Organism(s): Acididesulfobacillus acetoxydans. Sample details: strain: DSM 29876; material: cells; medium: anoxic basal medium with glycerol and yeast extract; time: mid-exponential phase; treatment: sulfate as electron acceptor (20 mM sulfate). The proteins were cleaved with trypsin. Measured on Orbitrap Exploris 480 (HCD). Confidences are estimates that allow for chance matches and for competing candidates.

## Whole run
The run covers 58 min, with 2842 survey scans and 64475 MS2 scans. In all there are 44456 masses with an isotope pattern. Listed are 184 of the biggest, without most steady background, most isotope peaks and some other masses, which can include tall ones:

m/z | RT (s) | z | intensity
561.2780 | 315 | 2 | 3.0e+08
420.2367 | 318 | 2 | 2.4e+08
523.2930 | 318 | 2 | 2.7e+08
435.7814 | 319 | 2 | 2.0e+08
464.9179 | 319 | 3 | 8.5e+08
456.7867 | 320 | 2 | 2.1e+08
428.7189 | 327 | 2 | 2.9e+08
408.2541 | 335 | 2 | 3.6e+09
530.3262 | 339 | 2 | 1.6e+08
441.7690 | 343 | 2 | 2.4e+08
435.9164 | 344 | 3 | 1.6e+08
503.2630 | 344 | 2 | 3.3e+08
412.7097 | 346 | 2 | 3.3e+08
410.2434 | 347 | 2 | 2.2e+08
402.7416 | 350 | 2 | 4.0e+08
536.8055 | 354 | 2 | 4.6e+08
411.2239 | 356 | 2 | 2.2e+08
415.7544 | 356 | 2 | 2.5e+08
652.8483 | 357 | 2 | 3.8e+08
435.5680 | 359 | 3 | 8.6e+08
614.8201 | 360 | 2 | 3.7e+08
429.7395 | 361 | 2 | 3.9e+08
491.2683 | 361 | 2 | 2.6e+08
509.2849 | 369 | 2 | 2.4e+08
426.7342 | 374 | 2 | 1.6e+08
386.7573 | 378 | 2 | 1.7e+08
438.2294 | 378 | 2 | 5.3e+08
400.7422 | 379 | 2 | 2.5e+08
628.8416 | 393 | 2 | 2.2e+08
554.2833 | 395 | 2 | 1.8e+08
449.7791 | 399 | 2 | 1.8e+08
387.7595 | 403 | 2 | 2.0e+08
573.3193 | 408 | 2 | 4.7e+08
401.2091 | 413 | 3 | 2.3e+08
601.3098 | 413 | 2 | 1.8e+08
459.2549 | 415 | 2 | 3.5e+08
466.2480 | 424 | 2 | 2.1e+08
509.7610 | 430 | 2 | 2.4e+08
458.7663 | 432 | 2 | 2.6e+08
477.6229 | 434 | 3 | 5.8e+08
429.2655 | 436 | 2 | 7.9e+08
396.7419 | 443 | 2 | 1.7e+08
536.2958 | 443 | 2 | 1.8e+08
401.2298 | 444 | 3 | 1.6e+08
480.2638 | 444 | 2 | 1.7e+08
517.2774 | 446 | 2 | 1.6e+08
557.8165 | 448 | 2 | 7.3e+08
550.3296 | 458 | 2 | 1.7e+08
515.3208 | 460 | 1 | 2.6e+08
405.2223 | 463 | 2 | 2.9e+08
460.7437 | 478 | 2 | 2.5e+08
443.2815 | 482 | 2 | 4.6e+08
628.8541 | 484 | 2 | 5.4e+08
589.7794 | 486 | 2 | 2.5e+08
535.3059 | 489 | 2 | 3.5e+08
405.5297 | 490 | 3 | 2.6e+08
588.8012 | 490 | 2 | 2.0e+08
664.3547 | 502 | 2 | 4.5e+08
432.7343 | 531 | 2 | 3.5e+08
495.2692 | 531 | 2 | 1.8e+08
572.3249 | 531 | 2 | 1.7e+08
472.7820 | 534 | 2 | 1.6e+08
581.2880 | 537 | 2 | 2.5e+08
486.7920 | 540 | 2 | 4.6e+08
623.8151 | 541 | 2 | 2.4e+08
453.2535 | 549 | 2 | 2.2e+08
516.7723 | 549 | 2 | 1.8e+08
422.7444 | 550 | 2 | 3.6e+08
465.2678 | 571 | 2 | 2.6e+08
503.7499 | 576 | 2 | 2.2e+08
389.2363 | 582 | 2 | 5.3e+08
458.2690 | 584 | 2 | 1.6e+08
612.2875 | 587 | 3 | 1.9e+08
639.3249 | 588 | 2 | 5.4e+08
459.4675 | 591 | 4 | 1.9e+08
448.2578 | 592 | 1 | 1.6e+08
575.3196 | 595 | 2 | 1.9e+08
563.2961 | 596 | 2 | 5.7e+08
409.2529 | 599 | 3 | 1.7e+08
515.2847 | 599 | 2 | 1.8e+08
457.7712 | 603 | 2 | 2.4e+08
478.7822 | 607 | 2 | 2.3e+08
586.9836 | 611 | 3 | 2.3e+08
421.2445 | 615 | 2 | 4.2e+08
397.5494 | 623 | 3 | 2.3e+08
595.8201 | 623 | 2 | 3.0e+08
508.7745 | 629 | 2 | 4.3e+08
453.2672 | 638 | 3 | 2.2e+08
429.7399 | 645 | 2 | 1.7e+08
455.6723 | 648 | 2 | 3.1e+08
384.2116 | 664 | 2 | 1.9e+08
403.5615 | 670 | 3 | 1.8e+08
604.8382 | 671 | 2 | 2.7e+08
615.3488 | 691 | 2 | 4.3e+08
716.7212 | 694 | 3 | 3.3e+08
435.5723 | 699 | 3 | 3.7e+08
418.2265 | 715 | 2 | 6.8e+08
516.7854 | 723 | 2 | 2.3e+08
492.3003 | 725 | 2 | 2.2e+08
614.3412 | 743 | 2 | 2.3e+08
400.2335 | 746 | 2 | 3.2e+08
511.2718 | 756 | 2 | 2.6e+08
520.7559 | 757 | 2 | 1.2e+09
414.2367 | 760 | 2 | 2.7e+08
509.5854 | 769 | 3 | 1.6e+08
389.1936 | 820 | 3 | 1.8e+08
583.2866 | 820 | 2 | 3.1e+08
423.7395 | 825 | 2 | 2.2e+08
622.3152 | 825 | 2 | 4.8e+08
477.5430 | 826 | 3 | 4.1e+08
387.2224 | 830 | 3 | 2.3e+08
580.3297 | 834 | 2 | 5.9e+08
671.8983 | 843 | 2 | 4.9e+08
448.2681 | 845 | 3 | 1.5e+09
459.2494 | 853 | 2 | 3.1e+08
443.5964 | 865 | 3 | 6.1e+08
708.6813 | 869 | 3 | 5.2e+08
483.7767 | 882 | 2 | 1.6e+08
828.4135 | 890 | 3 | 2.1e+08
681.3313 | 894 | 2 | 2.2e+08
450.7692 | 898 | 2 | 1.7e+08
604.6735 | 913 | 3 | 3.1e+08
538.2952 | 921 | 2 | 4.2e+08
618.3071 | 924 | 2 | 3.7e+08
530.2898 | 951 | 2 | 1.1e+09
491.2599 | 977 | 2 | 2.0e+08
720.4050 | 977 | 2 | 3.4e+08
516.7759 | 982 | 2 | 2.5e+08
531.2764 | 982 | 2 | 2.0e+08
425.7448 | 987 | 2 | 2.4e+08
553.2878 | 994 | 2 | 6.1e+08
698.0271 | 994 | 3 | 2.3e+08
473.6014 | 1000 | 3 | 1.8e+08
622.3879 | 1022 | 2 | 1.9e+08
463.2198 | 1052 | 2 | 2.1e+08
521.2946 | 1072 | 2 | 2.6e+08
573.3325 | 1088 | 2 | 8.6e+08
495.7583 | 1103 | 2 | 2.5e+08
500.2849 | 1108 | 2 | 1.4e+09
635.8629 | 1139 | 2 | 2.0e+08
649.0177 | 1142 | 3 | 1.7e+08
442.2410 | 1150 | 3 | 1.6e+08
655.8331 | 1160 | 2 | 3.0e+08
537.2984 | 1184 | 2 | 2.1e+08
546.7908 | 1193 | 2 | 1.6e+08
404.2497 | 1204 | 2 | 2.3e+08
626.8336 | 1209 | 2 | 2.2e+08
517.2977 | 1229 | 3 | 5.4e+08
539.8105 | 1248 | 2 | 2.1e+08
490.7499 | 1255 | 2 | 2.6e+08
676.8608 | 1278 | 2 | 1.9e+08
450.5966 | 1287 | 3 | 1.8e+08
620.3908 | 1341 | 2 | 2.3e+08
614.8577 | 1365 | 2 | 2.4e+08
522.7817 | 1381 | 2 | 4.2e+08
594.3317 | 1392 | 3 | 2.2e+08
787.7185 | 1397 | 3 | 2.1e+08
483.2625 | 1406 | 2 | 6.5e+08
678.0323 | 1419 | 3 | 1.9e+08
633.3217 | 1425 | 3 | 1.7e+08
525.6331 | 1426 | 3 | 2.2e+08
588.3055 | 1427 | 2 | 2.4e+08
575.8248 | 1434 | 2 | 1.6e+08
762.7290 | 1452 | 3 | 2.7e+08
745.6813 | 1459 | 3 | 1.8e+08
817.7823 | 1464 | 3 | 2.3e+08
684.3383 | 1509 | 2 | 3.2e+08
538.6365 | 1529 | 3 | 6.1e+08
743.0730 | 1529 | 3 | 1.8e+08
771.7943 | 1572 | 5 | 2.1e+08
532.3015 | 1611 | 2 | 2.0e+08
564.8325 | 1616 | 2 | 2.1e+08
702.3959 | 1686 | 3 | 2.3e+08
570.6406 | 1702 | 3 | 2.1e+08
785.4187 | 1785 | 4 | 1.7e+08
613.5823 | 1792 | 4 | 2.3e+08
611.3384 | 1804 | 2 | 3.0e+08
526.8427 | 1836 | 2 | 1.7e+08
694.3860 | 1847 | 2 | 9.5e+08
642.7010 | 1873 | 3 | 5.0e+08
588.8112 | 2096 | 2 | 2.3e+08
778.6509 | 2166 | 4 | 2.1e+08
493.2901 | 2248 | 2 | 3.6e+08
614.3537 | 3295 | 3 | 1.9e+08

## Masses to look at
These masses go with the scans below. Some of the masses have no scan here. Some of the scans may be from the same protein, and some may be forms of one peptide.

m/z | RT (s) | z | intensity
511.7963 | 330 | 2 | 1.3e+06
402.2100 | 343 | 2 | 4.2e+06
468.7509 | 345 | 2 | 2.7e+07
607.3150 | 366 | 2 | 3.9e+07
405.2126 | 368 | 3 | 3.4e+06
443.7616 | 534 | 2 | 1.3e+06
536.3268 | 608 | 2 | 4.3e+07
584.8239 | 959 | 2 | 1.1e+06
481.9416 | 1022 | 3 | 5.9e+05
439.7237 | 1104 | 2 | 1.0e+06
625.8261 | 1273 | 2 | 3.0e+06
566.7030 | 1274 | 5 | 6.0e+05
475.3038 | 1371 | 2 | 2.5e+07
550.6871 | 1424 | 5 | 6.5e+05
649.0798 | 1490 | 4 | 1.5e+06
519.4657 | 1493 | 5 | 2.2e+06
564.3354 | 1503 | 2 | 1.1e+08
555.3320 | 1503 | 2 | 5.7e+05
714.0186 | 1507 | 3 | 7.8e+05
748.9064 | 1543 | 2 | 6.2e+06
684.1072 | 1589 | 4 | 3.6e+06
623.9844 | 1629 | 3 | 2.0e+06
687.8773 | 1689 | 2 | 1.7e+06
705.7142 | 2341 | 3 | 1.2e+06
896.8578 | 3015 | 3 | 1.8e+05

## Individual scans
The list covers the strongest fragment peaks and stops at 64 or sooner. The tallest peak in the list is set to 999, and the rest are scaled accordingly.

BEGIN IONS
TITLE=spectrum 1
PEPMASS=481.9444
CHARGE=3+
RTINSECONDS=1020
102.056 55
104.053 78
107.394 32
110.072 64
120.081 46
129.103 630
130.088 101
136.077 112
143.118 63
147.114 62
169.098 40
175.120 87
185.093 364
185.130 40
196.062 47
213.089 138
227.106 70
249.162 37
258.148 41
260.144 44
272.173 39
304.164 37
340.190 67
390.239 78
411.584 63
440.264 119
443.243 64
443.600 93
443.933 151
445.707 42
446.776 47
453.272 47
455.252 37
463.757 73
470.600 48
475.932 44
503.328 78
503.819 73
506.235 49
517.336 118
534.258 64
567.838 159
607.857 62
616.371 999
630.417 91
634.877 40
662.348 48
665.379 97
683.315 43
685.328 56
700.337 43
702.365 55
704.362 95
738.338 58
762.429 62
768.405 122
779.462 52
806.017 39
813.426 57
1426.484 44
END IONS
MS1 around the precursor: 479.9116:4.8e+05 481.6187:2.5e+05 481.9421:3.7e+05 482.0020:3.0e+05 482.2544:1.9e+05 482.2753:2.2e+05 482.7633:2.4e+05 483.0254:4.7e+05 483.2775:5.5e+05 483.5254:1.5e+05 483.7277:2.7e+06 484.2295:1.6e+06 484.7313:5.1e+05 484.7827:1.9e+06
Annotation: 102.056 -> E immonium, 110.072 -> H immonium, 175.120 -> y1, 185.093 -> a2, 213.089 -> b2, 227.106 -> int(PE), 340.190 -> int(PEL), 390.239 -> y6²⁺, 443.600 -> y11³⁺, 443.933 -> y11³⁺+i, 446.776 -> y7²⁺, 453.272 -> int(PELL), 475.932 -> precursor-H2O³⁺, 503.328 -> y8²⁺, 534.258 -> b5-H2O, 567.838 -> y9²⁺, 607.857 -> y10-NH3²⁺, 616.371 -> y10²⁺, 665.379 -> y5-NH3, 762.429 -> y6-NH3, 779.462 -> y6
Top candidate: DPPELLPHTIRR
Confidence: confident, 99%
Source protein: CRISPR-associated protein Cas5, N-terminal (DEACI_0125, A0A8S0Y4B0)

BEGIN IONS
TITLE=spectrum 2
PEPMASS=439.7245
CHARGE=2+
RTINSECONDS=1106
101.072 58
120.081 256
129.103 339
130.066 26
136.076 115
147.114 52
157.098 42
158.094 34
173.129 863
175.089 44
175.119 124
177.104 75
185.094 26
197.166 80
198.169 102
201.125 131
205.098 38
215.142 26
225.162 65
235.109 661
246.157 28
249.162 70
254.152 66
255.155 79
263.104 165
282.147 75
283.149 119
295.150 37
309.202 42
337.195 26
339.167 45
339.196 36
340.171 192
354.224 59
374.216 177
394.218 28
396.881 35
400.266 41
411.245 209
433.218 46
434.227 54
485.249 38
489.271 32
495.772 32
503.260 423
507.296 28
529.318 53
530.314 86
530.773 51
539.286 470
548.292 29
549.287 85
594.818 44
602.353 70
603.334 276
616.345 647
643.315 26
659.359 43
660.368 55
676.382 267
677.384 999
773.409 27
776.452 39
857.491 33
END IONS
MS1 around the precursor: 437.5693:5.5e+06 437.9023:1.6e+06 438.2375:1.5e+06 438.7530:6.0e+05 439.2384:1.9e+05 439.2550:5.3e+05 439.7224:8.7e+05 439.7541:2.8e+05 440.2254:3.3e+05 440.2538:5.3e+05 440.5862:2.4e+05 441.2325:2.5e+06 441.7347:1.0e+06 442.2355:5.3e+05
Annotation: 101.072 -> Q immonium, 120.081 -> F immonium, 158.094 -> y1-NH3, 175.119 -> y1, 235.109 -> a2, 246.157 -> y2, 263.104 -> b2, 374.216 -> y3, 485.249 -> y4-H2O, 503.260 -> y4, 616.345 -> y5
Top candidate: DFLEQAR
Confidence: confident, 99%
Source protein: Probable nicotinate-nucleotide adenylyltransferase (nadD, A0A8S0XUG5)

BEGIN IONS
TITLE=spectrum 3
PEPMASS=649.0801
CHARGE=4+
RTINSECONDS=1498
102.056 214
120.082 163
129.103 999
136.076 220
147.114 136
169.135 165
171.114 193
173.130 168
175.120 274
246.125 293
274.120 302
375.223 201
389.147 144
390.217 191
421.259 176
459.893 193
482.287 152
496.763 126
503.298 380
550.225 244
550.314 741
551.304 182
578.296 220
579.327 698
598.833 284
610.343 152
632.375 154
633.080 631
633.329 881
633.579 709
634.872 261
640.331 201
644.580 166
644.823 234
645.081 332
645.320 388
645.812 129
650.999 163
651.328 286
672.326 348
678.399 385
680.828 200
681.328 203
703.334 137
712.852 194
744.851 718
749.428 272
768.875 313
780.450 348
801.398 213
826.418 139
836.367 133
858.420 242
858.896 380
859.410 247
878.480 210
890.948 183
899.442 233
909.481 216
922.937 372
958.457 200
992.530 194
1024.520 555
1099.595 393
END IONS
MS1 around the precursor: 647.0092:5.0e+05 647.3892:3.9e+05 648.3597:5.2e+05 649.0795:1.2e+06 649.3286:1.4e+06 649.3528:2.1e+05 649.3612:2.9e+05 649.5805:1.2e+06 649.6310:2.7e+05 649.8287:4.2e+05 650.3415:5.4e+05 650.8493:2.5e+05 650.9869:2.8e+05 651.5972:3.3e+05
Annotation: 102.056 -> E immonium, 120.082 -> F immonium, 136.076 -> Y immonium, 175.120 -> y1, 375.223 -> y6²⁺, 421.259 -> y3, 496.763 -> y8²⁺, 579.327 -> b5, 633.080 -> precursor-CH4SO⁴⁺, 633.329 -> precursor-CH4SO⁴⁺+i, 633.579 -> precursor-CH4SO⁴⁺+2i, 644.580 -> precursor-H2O⁴⁺, 644.823 -> precursor-NH3⁴⁺, 672.326 -> y16³⁺, 678.399 -> y5, 680.828 -> b11²⁺, 681.328 -> b11²⁺+i, 744.851 -> b12²⁺, 749.428 -> y6, 801.398 -> b13²⁺, 858.420 -> b14²⁺, 878.480 -> y7, 922.937 -> b15²⁺, 958.457 -> b16²⁺, 992.530 -> y8
Top candidate: PIRPDERDYM(ox)AQINEAKEFVR
Confidence: probable, 90%
Source protein: Purine nucleoside phosphorylase (DEACI_2543, A0A8S0W8U4)

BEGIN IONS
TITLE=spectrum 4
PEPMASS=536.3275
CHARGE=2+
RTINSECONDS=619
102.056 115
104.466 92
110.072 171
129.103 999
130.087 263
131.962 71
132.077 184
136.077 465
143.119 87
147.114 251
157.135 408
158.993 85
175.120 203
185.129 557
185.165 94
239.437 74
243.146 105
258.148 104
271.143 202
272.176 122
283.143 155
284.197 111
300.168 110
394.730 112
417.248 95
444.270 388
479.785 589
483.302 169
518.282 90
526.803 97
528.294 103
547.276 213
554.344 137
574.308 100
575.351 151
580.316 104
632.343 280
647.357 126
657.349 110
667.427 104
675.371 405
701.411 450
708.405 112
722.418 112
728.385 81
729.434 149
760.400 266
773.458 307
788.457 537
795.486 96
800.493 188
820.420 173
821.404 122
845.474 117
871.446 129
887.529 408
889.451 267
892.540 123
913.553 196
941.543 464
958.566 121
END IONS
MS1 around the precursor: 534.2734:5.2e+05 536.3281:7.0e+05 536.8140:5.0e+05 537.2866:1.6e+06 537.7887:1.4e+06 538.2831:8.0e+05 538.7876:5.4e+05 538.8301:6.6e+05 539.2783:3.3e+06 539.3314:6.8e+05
Annotation: 102.056 -> E immonium, 129.103 -> y1-H2O, 130.087 -> y1-NH3, 147.114 -> y1, 157.135 -> a2, 185.129 -> b2, 258.148 -> y2-H2O, 284.197 -> b3, 394.730 -> y7²⁺, 444.270 -> y8²⁺, 479.785 -> y9²⁺, 547.276 -> y5, 675.371 -> y6, 788.457 -> y7, 887.529 -> y8, 941.543 -> y9-NH3, 958.566 -> y9
Top candidate: IAVLKEAAEK
Confidence: confident, 99%
Source protein: Pyruvate kinase (DEACI_2592, A0A8S0WZE6)

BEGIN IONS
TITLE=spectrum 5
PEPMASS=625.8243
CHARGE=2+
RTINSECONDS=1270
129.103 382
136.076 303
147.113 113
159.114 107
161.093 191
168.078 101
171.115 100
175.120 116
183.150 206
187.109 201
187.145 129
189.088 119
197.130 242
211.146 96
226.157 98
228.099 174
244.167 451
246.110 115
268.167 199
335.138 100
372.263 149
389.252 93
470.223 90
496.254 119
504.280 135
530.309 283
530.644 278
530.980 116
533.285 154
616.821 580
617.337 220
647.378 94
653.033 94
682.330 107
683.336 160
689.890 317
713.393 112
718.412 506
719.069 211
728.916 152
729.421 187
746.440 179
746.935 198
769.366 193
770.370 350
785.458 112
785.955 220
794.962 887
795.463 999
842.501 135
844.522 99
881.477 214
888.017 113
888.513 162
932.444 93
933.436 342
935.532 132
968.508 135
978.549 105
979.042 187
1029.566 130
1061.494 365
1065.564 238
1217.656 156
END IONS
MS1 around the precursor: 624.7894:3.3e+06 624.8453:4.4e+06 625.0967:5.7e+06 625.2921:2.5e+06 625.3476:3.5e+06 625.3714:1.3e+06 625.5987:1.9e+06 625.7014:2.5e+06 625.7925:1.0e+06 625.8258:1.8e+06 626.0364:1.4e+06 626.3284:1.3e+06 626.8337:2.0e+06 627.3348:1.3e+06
Annotation: 136.076 -> Y immonium, 168.078 -> b2-H2O, 175.120 -> y1, 389.252 -> y3, 504.280 -> y4, 533.285 -> y9²⁺, 616.821 -> precursor-H2O²⁺, 718.412 -> y6, 881.477 -> y7, 968.508 -> y8, 1065.564 -> y9
Top candidate: QGPSYTIDTLR
Confidence: confident, 99%
Source protein: Probable nicotinate-nucleotide adenylyltransferase (nadD, A0A8S0XUG5)
Probably co-isolated: TSGAYSWGTYR, charge 2, m/z 624.79; its peaks: 189.088 -> b2, 246.110 -> b3, 496.254 -> y4, 682.330 -> y5, 769.366 -> y6

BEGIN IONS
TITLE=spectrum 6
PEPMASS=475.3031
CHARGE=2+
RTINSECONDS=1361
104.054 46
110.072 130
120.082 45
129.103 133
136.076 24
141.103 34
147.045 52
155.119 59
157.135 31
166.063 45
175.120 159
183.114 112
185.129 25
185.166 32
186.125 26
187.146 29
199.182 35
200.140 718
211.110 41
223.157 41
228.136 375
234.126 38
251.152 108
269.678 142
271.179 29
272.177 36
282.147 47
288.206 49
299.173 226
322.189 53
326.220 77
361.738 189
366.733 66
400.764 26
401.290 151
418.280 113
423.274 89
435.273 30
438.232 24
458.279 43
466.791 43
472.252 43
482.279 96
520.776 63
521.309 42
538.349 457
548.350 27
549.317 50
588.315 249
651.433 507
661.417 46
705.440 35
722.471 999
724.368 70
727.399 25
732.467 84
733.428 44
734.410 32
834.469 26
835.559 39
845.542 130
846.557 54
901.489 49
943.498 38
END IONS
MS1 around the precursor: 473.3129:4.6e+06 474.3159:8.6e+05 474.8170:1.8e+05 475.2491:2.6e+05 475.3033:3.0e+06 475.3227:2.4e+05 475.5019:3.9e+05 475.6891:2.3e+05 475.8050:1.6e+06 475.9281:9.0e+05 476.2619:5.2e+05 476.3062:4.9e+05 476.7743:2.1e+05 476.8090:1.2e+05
Annotation: 110.072 -> H immonium, 157.135 -> int(LA-CO), 175.120 -> y1, 185.129 -> int(LA), 200.140 -> a2, 211.110 -> b2-NH3, 223.157 -> int(LH-CO), 228.136 -> b2, 251.152 -> int(LH), 269.678 -> y4²⁺, 271.179 -> a3, 282.147 -> b3-NH3, 288.206 -> y2, 299.173 -> b3, 322.189 -> int(ALH), 326.220 -> y5²⁺, 361.738 -> y6²⁺, 401.290 -> y3, 418.280 -> y7²⁺, 435.273 -> int(LALH), 466.791 -> precursor-NH3²⁺, 538.349 -> y4, 549.317 -> b5, 651.433 -> y5, 705.440 -> y6-NH3, 722.471 -> y6, 835.559 -> y7
Top candidate: NLALHLLR
Confidence: confident, 99%
Source protein: CRISPR-associated protein Cas5, N-terminal (DEACI_0125, A0A8S0Y4B0)

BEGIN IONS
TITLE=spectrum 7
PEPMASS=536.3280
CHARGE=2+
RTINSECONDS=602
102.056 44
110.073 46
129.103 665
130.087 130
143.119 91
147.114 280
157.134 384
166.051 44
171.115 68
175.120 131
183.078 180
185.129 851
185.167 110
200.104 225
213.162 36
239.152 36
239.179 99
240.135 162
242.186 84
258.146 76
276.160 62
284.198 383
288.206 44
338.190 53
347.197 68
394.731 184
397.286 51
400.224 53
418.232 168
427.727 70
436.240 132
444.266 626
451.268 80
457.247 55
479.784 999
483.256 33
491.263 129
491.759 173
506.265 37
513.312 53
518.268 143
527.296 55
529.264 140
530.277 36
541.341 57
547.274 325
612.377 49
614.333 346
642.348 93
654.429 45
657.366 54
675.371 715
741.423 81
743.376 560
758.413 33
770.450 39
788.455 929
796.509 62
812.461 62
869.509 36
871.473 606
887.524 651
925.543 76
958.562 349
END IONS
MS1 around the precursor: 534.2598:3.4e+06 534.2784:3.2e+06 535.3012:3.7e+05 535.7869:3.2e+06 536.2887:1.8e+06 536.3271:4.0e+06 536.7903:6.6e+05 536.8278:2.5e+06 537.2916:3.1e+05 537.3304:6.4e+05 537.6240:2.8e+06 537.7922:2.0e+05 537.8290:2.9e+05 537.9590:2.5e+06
Same precursor as scan 4 and at about the same time. Recurring here: that scan's y5, y6, y7, y7²⁺, y8, y8²⁺, y9 and y9²⁺.
Annotation: 102.056 -> E immonium, 129.103 -> y1-H2O, 130.087 -> y1-NH3, 143.119 -> int(AV-CO), 147.114 -> y1, 157.134 -> a2, 171.115 -> int(AV), 185.129 -> b2, 185.167 -> int(VL-CO), 213.162 -> int(VL), 242.186 -> int(LK), 258.146 -> y2-H2O, 276.160 -> y2, 284.198 -> b3, 338.190 -> y6²⁺, 347.197 -> y3, 394.731 -> y7²⁺, 397.286 -> b4, 400.224 -> y4-H2O, 418.232 -> y4, 444.266 -> y8²⁺, 479.784 -> y9²⁺, 529.264 -> y5-H2O, 547.274 -> y5, 657.366 -> y6-H2O, 675.371 -> y6, 770.450 -> y7-H2O, 788.455 -> y7, 869.509 -> y8-H2O, 887.524 -> y8, 925.543 -> b9, 958.562 -> y9
Top candidate: IAVLKEAAEK
Confidence: confident, 99%
Source protein: Pyruvate kinase (DEACI_2592, A0A8S0WZE6)
Probably co-isolated: AQKEYYLR, charge 2, m/z 535.79; its peaks: 175.120 -> y1, 200.104 -> b2, 288.206 -> y2, 451.268 -> y3, 614.333 -> y4, 743.376 -> y5, 871.473 -> y6

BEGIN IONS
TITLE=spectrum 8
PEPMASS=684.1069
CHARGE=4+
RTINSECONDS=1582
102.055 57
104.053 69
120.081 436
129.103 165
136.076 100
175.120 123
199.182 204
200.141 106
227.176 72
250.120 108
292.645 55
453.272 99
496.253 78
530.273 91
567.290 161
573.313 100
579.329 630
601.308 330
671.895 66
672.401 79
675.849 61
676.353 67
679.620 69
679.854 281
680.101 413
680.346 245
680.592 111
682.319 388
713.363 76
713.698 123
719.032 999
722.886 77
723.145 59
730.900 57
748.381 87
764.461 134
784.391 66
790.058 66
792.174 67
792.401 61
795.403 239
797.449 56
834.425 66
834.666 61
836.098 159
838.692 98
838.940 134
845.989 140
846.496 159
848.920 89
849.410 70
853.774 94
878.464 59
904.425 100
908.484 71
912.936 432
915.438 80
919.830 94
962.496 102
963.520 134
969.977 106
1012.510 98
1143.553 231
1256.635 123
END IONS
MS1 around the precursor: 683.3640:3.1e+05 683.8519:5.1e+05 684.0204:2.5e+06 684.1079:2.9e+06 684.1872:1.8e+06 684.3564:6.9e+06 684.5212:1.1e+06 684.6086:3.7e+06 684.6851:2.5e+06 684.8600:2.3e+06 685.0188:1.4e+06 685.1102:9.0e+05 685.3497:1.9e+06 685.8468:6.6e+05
Relative to scan 3, this peptide measures about 140.11 Da heavier. Shared peaks include scan 3's b5 and y1. Shifted by that mass, divided by the ion's charge: that scan's y16³⁺ to 719.032 (y17³⁺ here).
Annotation: 102.055 -> E immonium, 104.053 -> M immonium, 120.081 -> F immonium, 136.076 -> Y immonium, 175.120 -> y1, 453.272 -> y7²⁺, 579.329 -> b5, 679.854 -> precursor-NH3⁴⁺, 680.101 -> precursor-NH3⁴⁺+i, 680.346 -> precursor-NH3⁴⁺+2i, 680.592 -> precursor-NH3⁴⁺+3i, 719.032 -> y17³⁺, 730.900 -> y12²⁺, 784.391 -> b13-H2O²⁺, 853.774 -> b21³⁺, 1143.553 -> b19-H2O²⁺
Top candidate: PIRPDERDYMAQINEAKEFVRR
Confidence: possible, 60%
Lower-ranked matches: something else (possible, 40%)
Source protein: Purine nucleoside phosphorylase (DEACI_2543, A0A8S0W8U4), if the peptide is right

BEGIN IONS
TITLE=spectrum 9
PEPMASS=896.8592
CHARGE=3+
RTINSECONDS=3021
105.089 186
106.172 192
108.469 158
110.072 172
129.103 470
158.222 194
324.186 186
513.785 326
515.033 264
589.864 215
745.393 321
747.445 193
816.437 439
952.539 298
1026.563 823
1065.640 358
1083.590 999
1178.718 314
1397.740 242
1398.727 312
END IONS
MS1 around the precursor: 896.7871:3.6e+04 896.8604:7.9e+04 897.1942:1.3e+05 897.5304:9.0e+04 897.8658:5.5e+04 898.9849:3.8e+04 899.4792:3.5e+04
Annotation: 513.785 -> y9²⁺, 589.864 -> b11²⁺, 745.393 -> y6, 816.437 -> y7, 952.539 -> b9, 1026.563 -> y9, 1065.640 -> b10, 1083.590 -> y10, 1178.718 -> b11, 1397.740 -> y14
Top candidate: KISQVPELGIILGSGLGPLAEVVENR
Confidence: probable, 90%
Source protein: Purine nucleoside phosphorylase (DEACI_2543, A0A8S0W8U4)

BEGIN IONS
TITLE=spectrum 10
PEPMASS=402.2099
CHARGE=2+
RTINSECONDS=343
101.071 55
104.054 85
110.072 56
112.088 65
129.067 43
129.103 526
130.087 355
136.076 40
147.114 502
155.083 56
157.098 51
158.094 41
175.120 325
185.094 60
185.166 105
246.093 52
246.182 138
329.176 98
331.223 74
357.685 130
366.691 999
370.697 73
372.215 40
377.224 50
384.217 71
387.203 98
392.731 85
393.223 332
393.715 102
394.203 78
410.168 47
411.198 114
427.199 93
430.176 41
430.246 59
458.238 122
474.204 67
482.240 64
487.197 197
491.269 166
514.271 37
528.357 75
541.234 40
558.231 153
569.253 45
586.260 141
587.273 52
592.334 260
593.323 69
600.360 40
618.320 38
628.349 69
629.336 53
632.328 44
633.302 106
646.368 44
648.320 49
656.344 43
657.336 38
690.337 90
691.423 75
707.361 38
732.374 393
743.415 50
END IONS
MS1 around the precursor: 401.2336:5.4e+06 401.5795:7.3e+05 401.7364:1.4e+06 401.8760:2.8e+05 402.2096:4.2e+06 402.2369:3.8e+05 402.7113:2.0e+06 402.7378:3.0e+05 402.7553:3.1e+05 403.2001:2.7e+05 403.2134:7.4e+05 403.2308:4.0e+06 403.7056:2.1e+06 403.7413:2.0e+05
Annotation: 101.071 -> a2, 104.054 -> M immonium, 129.067 -> b2, 129.103 -> y1-H2O, 130.087 -> y1-NH3, 147.114 -> y1, 157.098 -> int(TT(-h2o)-CO), 185.094 -> int(TT(-h2o)), 246.093 -> int(NM), 246.182 -> y2, 329.176 -> y6-H2O²⁺, 357.685 -> y7-H2O²⁺, 366.691 -> y7²⁺, 377.224 -> y3, 410.168 -> b5-NH3, 427.199 -> b5, 430.176 -> int(TT(-h2o)NM), 491.269 -> y4, 558.231 -> b6, 657.336 -> y6-H2O, 732.374 -> y7
Top candidate: AGTT(-h2o)NMVK
Confidence: possible, 45%
Lower-ranked matches: AGT(-h2o)TNMVK (possible, 45%)
Same sequence; the site is what is uncertain.
Source protein: Pyruvate kinase (DEACI_2592, A0A8S0WZE6)

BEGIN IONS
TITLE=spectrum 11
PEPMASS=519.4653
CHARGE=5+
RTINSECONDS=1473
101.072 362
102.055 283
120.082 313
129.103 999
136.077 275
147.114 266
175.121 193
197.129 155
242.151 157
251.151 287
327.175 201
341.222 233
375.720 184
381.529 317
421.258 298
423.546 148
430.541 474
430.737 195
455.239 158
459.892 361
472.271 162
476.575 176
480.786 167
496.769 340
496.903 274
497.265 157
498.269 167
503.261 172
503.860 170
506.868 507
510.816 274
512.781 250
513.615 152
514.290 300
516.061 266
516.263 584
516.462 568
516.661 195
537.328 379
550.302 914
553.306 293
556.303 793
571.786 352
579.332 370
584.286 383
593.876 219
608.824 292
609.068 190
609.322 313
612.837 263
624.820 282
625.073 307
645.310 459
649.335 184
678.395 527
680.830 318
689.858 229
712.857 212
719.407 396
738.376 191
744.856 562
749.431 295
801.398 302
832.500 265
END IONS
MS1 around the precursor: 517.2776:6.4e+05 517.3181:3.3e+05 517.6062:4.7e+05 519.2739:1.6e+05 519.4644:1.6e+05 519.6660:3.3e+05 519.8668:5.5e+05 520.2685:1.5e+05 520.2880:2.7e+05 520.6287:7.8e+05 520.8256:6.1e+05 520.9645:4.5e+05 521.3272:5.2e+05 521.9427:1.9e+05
Same neutral mass as scan 3, in a different charge state and at about the same time. The peaks in common include that scan's b11²⁺, b12²⁺, b13²⁺, y1, y3, y5, y6 and y8²⁺.
Annotation: 101.072 -> Q immonium, 102.055 -> E immonium, 120.082 -> F immonium, 136.077 -> Y immonium, 175.121 -> y1, 327.175 -> b8³⁺, 381.529 -> b9³⁺, 421.258 -> y3, 430.541 -> b10³⁺, 430.737 -> y7-H2O²⁺, 496.769 -> y8²⁺, 496.903 -> b12³⁺, 516.061 -> precursor-NH3⁵⁺, 516.263 -> precursor-NH3⁵⁺+i, 516.462 -> precursor-NH3⁵⁺+2i, 516.661 -> precursor-NH3⁵⁺+3i, 550.302 -> y4, 553.306 -> y9²⁺, 571.786 -> b9²⁺, 579.332 -> b5, 608.824 -> y10-NH3²⁺, 609.322 -> y10-NH3²⁺+i, 645.310 -> b10²⁺, 678.395 -> y5, 680.830 -> b11²⁺, 744.856 -> b12²⁺, 749.431 -> y6, 801.398 -> b13²⁺
Top candidate: PIRPDERDYM(ox)AQINEAKEFVR
Confidence: confident, 99%
Source protein: Purine nucleoside phosphorylase (DEACI_2543, A0A8S0W8U4)

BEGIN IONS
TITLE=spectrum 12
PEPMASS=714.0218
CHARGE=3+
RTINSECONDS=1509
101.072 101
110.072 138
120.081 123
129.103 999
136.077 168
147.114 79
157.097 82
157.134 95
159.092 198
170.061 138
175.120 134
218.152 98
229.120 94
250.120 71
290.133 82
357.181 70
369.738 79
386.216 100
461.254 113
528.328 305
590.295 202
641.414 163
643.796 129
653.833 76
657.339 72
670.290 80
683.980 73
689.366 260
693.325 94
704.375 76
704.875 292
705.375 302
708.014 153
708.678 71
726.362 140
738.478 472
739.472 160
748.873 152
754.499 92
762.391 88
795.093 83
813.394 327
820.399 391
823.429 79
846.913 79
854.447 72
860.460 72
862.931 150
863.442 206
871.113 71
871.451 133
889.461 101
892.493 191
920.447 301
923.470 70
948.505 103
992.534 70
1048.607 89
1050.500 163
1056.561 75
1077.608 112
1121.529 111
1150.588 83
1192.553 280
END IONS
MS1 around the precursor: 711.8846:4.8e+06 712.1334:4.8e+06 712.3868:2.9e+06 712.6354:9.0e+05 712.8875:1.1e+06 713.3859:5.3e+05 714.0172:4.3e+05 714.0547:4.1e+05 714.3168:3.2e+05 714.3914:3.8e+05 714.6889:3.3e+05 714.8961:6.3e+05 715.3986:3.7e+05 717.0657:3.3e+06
Annotation: 136.077 -> Y immonium, 175.120 -> y1, 357.181 -> int(VEAG), 461.254 -> y5, 590.295 -> y6, 689.366 -> y7, 708.014 -> precursor-H2O³⁺, 726.362 -> b14²⁺, 820.399 -> y8, 948.505 -> y9, 1050.500 -> b10, 1121.529 -> b11, 1192.553 -> b12
Top candidate: ASGGIRTYEDAAKMVEAGASR
Confidence: probable, 90%
Source protein: Deoxyribose-phosphate aldolase (deoC, A0A8S0X4I7)

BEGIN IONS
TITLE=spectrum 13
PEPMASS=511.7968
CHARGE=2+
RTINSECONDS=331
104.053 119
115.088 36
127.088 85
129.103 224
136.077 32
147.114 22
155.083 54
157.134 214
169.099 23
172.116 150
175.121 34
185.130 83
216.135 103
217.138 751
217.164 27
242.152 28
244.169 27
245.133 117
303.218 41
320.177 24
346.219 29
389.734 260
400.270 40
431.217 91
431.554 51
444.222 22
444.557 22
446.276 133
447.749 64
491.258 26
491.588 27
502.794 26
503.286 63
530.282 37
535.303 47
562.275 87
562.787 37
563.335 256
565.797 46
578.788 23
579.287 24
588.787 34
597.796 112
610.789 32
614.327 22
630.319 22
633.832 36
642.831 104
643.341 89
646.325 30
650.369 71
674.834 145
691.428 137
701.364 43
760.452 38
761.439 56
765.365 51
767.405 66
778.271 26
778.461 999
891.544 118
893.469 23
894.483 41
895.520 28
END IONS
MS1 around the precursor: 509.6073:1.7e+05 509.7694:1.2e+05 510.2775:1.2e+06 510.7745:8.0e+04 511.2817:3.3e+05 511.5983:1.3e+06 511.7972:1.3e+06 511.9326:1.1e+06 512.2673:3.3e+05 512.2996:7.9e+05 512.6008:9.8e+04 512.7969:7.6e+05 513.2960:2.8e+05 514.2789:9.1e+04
Annotation: 104.053 -> M immonium, 129.103 -> y1-H2O, 136.077 -> Y immonium, 147.114 -> y1, 216.135 -> int(SK), 217.138 -> a2, 244.169 -> y2, 245.133 -> b2, 320.177 -> int(YR), 346.219 -> y5²⁺, 389.734 -> y6²⁺, 400.270 -> y3, 446.276 -> y7²⁺, 502.794 -> precursor-H2O²⁺, 503.286 -> precursor-NH3²⁺, 535.303 -> int(SKYR), 563.335 -> y4, 691.428 -> y5, 760.452 -> y6-H2O, 761.439 -> y6-NH3, 778.461 -> y6, 891.544 -> y7
Top candidate: MISKYRPK
Confidence: confident, 99%
Source protein: Pyruvate kinase (DEACI_2592, A0A8S0WZE6)

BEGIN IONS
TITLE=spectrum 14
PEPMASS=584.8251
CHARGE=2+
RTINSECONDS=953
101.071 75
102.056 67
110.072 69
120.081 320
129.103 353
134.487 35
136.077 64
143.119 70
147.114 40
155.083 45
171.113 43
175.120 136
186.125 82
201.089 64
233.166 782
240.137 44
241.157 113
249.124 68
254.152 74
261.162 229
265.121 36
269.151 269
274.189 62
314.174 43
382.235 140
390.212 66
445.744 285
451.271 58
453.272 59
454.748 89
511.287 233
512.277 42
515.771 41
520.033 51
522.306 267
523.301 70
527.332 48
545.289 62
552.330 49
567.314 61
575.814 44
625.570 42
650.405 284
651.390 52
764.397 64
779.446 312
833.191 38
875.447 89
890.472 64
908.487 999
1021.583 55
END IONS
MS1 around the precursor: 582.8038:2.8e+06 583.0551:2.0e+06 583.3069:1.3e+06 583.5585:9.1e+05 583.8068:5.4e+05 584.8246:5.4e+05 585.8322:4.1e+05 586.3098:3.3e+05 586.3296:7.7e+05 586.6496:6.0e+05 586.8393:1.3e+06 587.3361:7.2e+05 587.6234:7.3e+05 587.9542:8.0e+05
Annotation: 102.056 -> E immonium, 120.081 -> F immonium, 136.077 -> Y immonium, 175.120 -> y1, 233.166 -> a2, 261.162 -> b2, 390.212 -> b3, 445.744 -> y7-H2O²⁺, 451.271 -> y3, 454.748 -> y7²⁺, 511.287 -> y8²⁺, 522.306 -> y4, 575.814 -> precursor-H2O²⁺, 650.405 -> y5, 779.446 -> y6, 890.472 -> y7-H2O, 908.487 -> y7, 1021.583 -> y8
Top candidate: FIEEKALYR
Confidence: confident, 99%
Source protein: Probable nicotinate-nucleotide adenylyltransferase (nadD, A0A8S0XUG5)

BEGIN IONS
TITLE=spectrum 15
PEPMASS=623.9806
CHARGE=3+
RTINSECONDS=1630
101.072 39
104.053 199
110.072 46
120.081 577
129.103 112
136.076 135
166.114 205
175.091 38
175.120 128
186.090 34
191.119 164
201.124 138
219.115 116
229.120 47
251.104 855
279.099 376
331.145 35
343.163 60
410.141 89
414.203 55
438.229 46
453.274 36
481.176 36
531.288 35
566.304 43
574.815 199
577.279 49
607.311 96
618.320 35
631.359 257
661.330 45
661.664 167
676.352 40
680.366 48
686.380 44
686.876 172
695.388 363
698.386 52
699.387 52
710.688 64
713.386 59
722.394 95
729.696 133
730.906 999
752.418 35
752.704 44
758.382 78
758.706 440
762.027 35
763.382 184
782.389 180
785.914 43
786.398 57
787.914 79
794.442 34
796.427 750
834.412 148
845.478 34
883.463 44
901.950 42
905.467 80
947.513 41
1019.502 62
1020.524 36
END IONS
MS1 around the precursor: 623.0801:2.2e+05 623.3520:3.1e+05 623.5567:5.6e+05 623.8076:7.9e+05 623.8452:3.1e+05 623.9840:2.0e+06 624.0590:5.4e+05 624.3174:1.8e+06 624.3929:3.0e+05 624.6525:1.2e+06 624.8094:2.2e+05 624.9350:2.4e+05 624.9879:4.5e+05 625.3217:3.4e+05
Annotation: 101.072 -> Q immonium, 104.053 -> M immonium, 120.081 -> F immonium, 136.076 -> Y immonium, 166.114 -> y2²⁺, 175.120 -> y1, 251.104 -> a2, 279.099 -> b2, 331.145 -> int(MAQ), 410.141 -> b3, 453.274 -> y7²⁺, 481.176 -> b4, 531.288 -> y13³⁺, 566.304 -> y9-NH3²⁺, 574.815 -> y9²⁺, 631.359 -> y10²⁺, 686.380 -> y11-H2O²⁺, 686.876 -> y11-NH3²⁺, 695.388 -> y11²⁺, 722.394 -> y12-NH3²⁺, 730.906 -> y12²⁺, 787.914 -> y13-NH3²⁺, 796.427 -> y13²⁺
Top candidate: DYMAQINEAKEFVRR
Confidence: probable, 90%
Source protein: Purine nucleoside phosphorylase (DEACI_2543, A0A8S0W8U4)
Probably co-isolated: DLNAASVEAAMR, charge 2, m/z 624.31; its peaks: 229.120 -> b2, 343.163 -> b3, 414.203 -> b4, 577.279 -> y5, 676.352 -> y6, 763.382 -> y7, 1019.502 -> y10

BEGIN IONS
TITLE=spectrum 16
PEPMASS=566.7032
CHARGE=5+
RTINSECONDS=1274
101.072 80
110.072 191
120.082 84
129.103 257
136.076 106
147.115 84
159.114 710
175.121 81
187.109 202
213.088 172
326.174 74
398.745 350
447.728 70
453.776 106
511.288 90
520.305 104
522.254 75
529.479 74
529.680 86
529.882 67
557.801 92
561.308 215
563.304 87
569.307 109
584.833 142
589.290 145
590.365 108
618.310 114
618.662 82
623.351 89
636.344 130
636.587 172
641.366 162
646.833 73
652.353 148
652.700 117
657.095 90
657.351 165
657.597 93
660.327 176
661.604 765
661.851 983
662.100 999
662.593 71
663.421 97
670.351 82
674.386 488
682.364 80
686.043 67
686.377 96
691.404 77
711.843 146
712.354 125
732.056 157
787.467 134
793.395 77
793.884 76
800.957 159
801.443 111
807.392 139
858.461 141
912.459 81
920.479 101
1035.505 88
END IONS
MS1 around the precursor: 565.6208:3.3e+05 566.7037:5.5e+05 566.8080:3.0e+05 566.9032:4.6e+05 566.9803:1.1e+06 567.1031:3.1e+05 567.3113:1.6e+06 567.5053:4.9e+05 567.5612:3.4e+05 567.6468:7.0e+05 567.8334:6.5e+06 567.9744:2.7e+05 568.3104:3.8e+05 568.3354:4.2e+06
Annotation: 110.072 -> H immonium, 120.082 -> F immonium, 136.076 -> Y immonium, 159.114 -> a2, 175.121 -> y1, 187.109 -> b2, 398.745 -> y7²⁺, 520.305 -> y9²⁺, 529.479 -> y23⁵⁺, 529.680 -> y23⁵⁺+i, 529.882 -> y23⁵⁺+2i, 563.304 -> precursor-NH3⁵⁺, 584.833 -> y10²⁺, 641.366 -> y11²⁺, 712.354 -> b7-NH3, 800.957 -> y14²⁺, 858.461 -> y15²⁺
Top candidate: SVTADRVFTHDGYVLEKDGRPIPTR
Confidence: probable, 90%
Source protein: CRISPR-associated protein Cas5, N-terminal (DEACI_0125, A0A8S0Y4B0)
Probably co-isolated: QAQQLTNQITQLQGK, charge 3, m/z 566.98; its peaks: 147.115 -> y1, 569.307 -> b5, 670.351 -> b6, 674.386 -> y6, 787.467 -> y7, 912.459 -> b8

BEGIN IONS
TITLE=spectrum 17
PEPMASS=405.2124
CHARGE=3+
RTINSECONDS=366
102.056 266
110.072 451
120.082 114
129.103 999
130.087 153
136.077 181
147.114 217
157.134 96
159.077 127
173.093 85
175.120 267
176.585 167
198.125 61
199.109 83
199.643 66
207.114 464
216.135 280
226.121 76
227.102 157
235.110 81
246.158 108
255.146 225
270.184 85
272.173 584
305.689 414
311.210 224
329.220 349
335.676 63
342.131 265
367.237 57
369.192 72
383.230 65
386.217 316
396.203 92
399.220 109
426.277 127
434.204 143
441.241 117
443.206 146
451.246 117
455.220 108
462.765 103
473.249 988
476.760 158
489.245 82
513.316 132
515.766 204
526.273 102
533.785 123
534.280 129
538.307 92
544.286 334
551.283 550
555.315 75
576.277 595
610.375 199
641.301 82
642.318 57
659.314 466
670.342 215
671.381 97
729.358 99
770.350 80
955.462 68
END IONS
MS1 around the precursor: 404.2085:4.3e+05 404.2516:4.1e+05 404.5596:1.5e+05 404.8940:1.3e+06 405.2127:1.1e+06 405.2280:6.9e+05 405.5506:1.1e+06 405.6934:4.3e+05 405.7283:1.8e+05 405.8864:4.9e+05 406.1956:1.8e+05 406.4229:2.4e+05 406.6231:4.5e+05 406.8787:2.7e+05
Annotation: 102.056 -> E immonium, 175.120 -> y1, 198.125 -> b2-H2O, 199.109 -> b2-NH3, 216.135 -> b2, 255.146 -> y2-NH3, 272.173 -> y2, 311.210 -> b3-H2O, 329.220 -> b3, 335.676 -> b6²⁺, 342.131 -> int(PED), 369.192 -> y3-NH3, 386.217 -> y3, 426.277 -> b4, 434.204 -> y8-H2O²⁺, 443.206 -> y8²⁺, 455.220 -> int(LPED), 473.249 -> y4, 526.273 -> y5-H2O, 544.286 -> y5, 555.315 -> b5, 641.301 -> y6-H2O, 659.314 -> y6, 670.342 -> b6, 770.350 -> y7-H2O
Top candidate: SKLPEDASNPR
Confidence: confident, 99%
Source protein: Glutamate decarboxylase (DEACI_2571, A0A8S0X5T0)

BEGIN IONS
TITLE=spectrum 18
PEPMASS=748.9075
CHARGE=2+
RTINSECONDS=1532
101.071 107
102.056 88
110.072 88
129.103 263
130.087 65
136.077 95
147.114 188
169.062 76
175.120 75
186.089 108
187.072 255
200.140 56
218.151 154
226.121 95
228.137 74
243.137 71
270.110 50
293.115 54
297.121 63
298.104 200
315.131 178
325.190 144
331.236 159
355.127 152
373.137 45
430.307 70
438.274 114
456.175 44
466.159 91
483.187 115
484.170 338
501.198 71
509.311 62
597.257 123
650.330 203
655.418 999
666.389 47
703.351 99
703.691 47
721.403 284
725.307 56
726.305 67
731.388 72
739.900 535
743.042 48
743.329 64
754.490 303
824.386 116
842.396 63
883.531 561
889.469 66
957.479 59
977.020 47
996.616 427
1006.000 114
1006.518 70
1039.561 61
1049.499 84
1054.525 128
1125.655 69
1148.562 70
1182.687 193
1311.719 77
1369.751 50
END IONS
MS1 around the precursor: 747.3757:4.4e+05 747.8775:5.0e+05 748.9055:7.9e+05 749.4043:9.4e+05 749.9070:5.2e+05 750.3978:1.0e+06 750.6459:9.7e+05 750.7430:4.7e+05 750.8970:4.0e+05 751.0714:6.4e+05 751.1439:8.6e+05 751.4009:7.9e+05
Annotation: 101.071 -> a1, 102.056 -> E immonium, 129.103 -> y1-H2O, 130.087 -> y1-NH3, 147.114 -> y1, 169.062 -> b2-NH3, 186.089 -> b2, 187.072 -> int(GE), 200.140 -> y2-H2O, 218.151 -> y2, 226.121 -> int(PQ), 228.137 -> int(QV), 243.137 -> int(EI), 297.121 -> b3-H2O, 298.104 -> b3-NH3, 315.131 -> b3, 325.190 -> int(VPQ), 331.236 -> y3, 355.127 -> b4-NH3, 373.137 -> int(GEGE), 430.307 -> y4, 438.274 -> int(PQVL), 483.187 -> b5-H2O, 484.170 -> b5-NH3, 501.198 -> b5, 509.311 -> int(PQVLA), 597.257 -> b6-NH3, 655.418 -> y6, 725.307 -> b7-H2O, 726.305 -> b7-NH3, 739.900 -> precursor-H2O²⁺, 743.329 -> b7, 754.490 -> y7, 824.386 -> b8-H2O, 842.396 -> b8, 883.531 -> y8, 996.616 -> y9, 1049.499 -> b10-H2O, 1125.655 -> y10, 1148.562 -> b11-H2O, 1182.687 -> y11, 1311.719 -> y12
Top candidate: QGEGEIEVPQVLAK
Confidence: confident, 99%
Source protein: CRISPR-associated protein Cas5, N-terminal (DEACI_0125, A0A8S0Y4B0)

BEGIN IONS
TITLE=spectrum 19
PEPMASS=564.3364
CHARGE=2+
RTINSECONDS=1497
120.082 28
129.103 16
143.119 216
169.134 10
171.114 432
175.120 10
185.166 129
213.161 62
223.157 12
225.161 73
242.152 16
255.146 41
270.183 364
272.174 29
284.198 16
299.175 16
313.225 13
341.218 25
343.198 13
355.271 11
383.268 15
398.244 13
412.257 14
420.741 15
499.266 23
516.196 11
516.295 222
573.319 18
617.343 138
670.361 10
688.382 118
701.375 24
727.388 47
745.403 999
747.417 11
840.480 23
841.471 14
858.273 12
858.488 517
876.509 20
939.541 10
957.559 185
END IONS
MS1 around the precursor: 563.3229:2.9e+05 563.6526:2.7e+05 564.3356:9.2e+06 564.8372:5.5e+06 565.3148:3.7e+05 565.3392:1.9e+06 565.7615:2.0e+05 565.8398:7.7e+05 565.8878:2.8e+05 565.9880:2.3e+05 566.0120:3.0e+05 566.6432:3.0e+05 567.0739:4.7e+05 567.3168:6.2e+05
Annotation: 120.082 -> F immonium, 143.119 -> a2, 171.114 -> b2, 175.120 -> y1, 185.166 -> int(VL-CO), 213.161 -> int(VL), 242.152 -> int(LGA), 255.146 -> y2-NH3, 270.183 -> b3, 272.174 -> y2, 341.218 -> int(VLGA), 343.198 -> int(LGAT), 355.271 -> a4, 383.268 -> b4, 420.741 -> y8-H2O²⁺, 499.266 -> y4-NH3, 516.295 -> y4, 617.343 -> y5, 688.382 -> y6, 727.388 -> y7-H2O, 745.403 -> y7, 840.480 -> y8-H2O, 858.488 -> y8, 939.541 -> y9-H2O, 957.559 -> y9
Top candidate: AVVLGATPFPR
Confidence: confident, 99%
Source protein: Pyruvate kinase (DEACI_2592, A0A8S0WZE6)

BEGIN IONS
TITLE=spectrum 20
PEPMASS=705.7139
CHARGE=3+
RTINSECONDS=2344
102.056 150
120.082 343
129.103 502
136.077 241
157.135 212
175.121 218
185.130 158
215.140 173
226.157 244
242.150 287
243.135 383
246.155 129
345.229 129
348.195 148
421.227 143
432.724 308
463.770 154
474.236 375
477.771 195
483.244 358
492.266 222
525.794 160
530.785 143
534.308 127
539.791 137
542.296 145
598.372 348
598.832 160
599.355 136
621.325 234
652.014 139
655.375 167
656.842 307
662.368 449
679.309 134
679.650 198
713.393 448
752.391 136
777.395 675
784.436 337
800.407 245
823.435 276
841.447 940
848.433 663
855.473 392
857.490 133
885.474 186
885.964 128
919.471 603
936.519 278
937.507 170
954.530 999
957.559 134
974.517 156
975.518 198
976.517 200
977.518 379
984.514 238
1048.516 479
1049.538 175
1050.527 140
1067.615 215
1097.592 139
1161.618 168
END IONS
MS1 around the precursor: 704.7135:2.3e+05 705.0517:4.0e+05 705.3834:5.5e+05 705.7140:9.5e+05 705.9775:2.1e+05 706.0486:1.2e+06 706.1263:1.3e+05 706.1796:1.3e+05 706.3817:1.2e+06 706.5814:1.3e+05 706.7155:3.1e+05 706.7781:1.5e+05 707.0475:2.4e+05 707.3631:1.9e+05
Annotation: 102.056 -> a1, 157.135 -> int(AI-CO), 175.121 -> y1, 185.130 -> int(AI), 215.140 -> int(LE-CO), 243.135 -> int(LE), 246.155 -> y2, 345.229 -> y3, 421.227 -> b8²⁺, 477.771 -> b9²⁺, 492.266 -> y4, 525.794 -> b10-NH3²⁺, 534.308 -> b10²⁺, 542.296 -> b5, 598.372 -> y6-CH4SO, 598.832 -> b11²⁺, 655.375 -> b6, 662.368 -> y6, 713.393 -> y7-CH4SO, 752.391 -> b7-H2O, 777.395 -> y7, 784.436 -> y8-CH4SO, 823.435 -> b8-H2O, 841.447 -> b8, 848.433 -> y8, 855.473 -> y9-CH4SO, 885.964 -> b17²⁺, 919.471 -> y9, 936.519 -> b9-H2O, 937.507 -> b9-NH3, 954.530 -> b9, 984.514 -> y10-CH4SO, 1048.516 -> y10, 1067.615 -> b10
Top candidate: EGIKNLDAILEAADGLM(ox)VAR
Confidence: confident, 99%
Source protein: Pyruvate kinase (DEACI_2592, A0A8S0WZE6)

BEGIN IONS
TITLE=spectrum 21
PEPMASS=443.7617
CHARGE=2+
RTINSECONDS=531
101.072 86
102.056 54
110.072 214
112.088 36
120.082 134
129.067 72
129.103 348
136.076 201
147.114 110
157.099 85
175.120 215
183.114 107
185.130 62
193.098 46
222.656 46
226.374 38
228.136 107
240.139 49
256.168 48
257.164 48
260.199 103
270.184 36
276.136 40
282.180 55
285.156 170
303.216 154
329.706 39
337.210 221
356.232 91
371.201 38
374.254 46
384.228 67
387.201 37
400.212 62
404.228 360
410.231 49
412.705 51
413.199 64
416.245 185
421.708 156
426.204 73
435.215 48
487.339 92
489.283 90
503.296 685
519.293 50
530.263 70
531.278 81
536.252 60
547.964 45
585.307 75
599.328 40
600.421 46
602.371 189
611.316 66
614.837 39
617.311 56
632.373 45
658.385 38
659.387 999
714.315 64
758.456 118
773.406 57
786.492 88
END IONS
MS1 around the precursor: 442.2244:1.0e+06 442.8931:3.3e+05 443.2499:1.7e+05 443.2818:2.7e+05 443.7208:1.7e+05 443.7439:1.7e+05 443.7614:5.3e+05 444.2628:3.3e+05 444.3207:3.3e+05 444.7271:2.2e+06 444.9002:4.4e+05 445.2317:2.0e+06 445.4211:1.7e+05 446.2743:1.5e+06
Annotation: 101.072 -> a2, 112.088 -> R-NH3 immonium, 129.067 -> b2, 175.120 -> y1, 228.136 -> b3, 256.168 -> int(VGV), 257.164 -> a4, 285.156 -> b4, 356.232 -> a5, 384.228 -> b5, 387.201 -> y4-NH3, 404.228 -> y4, 503.296 -> y5, 602.371 -> y6, 659.387 -> y7, 758.456 -> y8
Top candidate: GAVGVVGTAR
Confidence: confident, 99%
Source protein: DUF5132 domain-containing protein (DEACI_1039, A0A8S0XAW0)
Probably co-isolated: VGELIAKR, charge 2, m/z 443.28; its peaks: 157.099 -> b2, 303.216 -> y2, 374.254 -> y3, 487.339 -> y4, 600.421 -> y5, 786.492 -> y7

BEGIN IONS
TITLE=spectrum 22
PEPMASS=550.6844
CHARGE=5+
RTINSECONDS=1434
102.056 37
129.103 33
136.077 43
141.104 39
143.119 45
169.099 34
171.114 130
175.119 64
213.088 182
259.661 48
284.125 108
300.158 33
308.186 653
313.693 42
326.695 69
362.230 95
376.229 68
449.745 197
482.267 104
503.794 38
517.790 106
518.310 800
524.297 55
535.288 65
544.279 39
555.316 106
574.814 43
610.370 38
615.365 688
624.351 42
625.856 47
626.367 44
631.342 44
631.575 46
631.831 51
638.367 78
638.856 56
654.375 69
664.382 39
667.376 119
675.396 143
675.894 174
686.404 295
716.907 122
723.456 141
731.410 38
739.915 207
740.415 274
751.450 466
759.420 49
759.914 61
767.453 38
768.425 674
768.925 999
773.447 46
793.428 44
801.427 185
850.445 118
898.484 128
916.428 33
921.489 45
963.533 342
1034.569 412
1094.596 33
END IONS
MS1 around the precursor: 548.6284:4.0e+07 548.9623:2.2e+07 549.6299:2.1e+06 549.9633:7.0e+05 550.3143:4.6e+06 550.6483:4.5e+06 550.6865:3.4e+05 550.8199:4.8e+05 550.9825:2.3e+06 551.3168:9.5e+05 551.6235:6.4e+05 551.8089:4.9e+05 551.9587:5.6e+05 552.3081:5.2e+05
Compared with scan 3, this peptide measures about 156.09 Da heavier. The peaks in common include scan 3's y1. Moved by the same mass, divided by the ion's charge: scan 3's y7 to 1034.569 (y8 here), y8²⁺ to 574.814 (y9²⁺ here).
Annotation: 102.056 -> E immonium, 136.077 -> Y immonium, 175.119 -> y1, 517.790 -> y8²⁺, 574.814 -> y9²⁺, 631.342 -> y10²⁺, 1034.569 -> y8
Top candidate: PIRPDERDYM(ox)AQINEAKEFVRR
Confidence: possible, 60%
Lower-ranked matches: something else (possible, 40%)
Source protein: Purine nucleoside phosphorylase (DEACI_2543, A0A8S0W8U4), if the peptide is right
Probably co-isolated: LGEVRPVPDAPPFVR, charge 3, m/z 550.31; its peaks: 171.114 -> b2, 300.158 -> b3, 518.310 -> y4, 615.365 -> y5, 751.450 -> b7, 801.427 -> y7, 898.484 -> y8, 1094.596 -> y10

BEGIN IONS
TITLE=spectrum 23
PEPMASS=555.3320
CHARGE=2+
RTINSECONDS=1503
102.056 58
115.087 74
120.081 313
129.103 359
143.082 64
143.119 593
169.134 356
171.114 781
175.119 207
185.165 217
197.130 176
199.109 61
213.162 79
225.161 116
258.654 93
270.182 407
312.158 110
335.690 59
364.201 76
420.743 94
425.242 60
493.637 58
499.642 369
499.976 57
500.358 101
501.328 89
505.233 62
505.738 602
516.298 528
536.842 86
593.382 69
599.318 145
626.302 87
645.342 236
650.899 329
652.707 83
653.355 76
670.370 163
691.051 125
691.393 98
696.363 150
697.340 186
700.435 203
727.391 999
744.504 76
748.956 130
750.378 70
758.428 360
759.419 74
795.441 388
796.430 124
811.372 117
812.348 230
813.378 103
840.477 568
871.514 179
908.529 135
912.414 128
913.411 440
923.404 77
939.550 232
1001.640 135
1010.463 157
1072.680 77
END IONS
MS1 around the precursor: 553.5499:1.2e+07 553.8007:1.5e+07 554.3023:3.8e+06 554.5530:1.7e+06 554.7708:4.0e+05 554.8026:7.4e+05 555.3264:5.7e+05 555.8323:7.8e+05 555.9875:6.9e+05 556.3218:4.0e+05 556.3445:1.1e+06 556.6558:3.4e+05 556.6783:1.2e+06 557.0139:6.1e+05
Relative to scan 19, the neutral mass is about 18.01 Da lighter. The peaks in common include that scan's b2, b3, y1 and y4. Moved by the same mass: that scan's y6 to 670.370, y7 to 727.391, y8 to 840.477, y9 to 939.550.
Annotation: 120.081 -> F immonium, 143.119 -> a2, 171.114 -> b2, 175.119 -> y1, 270.182 -> b3, 335.690 -> y6²⁺, 364.201 -> y7²⁺, 420.743 -> y8²⁺, 516.298 -> y4, 670.370 -> y6, 727.391 -> y7, 840.477 -> y8, 939.550 -> y9
Top candidate: AVVLGAT(-h2o)PFPR
Confidence: probable, 90%
Source protein: Pyruvate kinase (DEACI_2592, A0A8S0WZE6)

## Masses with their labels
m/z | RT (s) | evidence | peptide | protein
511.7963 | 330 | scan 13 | MISKYRPK | Pyruvate kinase (A0A8S0WZE6)
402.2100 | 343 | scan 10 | AGTT(-h2o)NMVK (site uncertain) | Pyruvate kinase (A0A8S0WZE6)
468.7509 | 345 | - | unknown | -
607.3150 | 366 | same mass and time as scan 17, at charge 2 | SKLPEDASNPR | Glutamate decarboxylase (A0A8S0X5T0)
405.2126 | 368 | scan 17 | SKLPEDASNPR | Glutamate decarboxylase (A0A8S0X5T0)
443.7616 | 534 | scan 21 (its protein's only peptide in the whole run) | GAVGVVGTAR | DUF5132 domain-containing protein (A0A8S0XAW0) (rests on one peptide)
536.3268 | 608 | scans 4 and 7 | IAVLKEAAEK | Pyruvate kinase (A0A8S0WZE6)
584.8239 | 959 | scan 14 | FIEEKALYR | nadD
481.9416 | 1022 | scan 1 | DPPELLPHTIRR | CRISPR-associated protein Cas5, N-terminal (A0A8S0Y4B0)
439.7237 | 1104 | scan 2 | DFLEQAR | nadD
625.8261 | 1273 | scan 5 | QGPSYTIDTLR | nadD
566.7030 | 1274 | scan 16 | SVTADRVFTHDGYVLEKDGRPIPTR | CRISPR-associated protein Cas5, N-terminal (A0A8S0Y4B0)
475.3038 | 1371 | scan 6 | NLALHLLR | CRISPR-associated protein Cas5, N-terminal (A0A8S0Y4B0)
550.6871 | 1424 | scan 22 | PIRPDERDYM(ox)AQINEAKEFVRR (uncertain) | Purine nucleoside phosphorylase (A0A8S0W8U4), if the peptide is right
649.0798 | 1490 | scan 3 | PIRPDERDYM(ox)AQINEAKEFVR | Purine nucleoside phosphorylase (A0A8S0W8U4)
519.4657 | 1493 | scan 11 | PIRPDERDYM(ox)AQINEAKEFVR | Purine nucleoside phosphorylase (A0A8S0W8U4)
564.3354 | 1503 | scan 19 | AVVLGATPFPR | Pyruvate kinase (A0A8S0WZE6)
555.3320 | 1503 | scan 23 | AVVLGAT(-h2o)PFPR | Pyruvate kinase (A0A8S0WZE6)
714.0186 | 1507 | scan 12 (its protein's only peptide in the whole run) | ASGGIRTYEDAAKMVEAGASR | deoC (rests on one peptide)
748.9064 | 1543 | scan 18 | QGEGEIEVPQVLAK | CRISPR-associated protein Cas5, N-terminal (A0A8S0Y4B0)
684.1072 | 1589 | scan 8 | PIRPDERDYMAQINEAKEFVRR (uncertain) | Purine nucleoside phosphorylase (A0A8S0W8U4), if the peptide is right
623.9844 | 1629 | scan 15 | DYMAQINEAKEFVRR | Purine nucleoside phosphorylase (A0A8S0W8U4)
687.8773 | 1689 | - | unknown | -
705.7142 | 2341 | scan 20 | EGIKNLDAILEAADGLM(ox)VAR | Pyruvate kinase (A0A8S0WZE6)
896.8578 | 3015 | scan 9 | KISQVPELGIILGSGLGPLAEVVENR | Purine nucleoside phosphorylase (A0A8S0W8U4)

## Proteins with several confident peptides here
- Scans 1, 6, 16 and 18: 4 peptides of CRISPR-associated protein Cas5, N-terminal (DEACI_0125, A0A8S0Y4B0). These scans cover residues 79-90, 178-199 and 203-227 of its 242 residues.
- Scans 2, 5 and 14: 3 peptides of Probable nicotinate-nucleotide adenylyltransferase (nadD, A0A8S0XUG5). These scans cover residues 105-115, 165-171 and 217-225 of its 227 residues.
- Scans 3, 9, 11 and 15: 3 peptides of Purine nucleoside phosphorylase (DEACI_2543, A0A8S0W8U4). These scans cover residues 2-49 of its 279 residues. Scans 8 and 22 may belong here too.
- Scans 4, 7, 10, 13, 19, 20 and 23: 5 peptides of Pyruvate kinase (DEACI_2592, A0A8S0WZE6). These scans cover residues 47-56, 223-242, 382-400 and 456-463 of its 577 residues.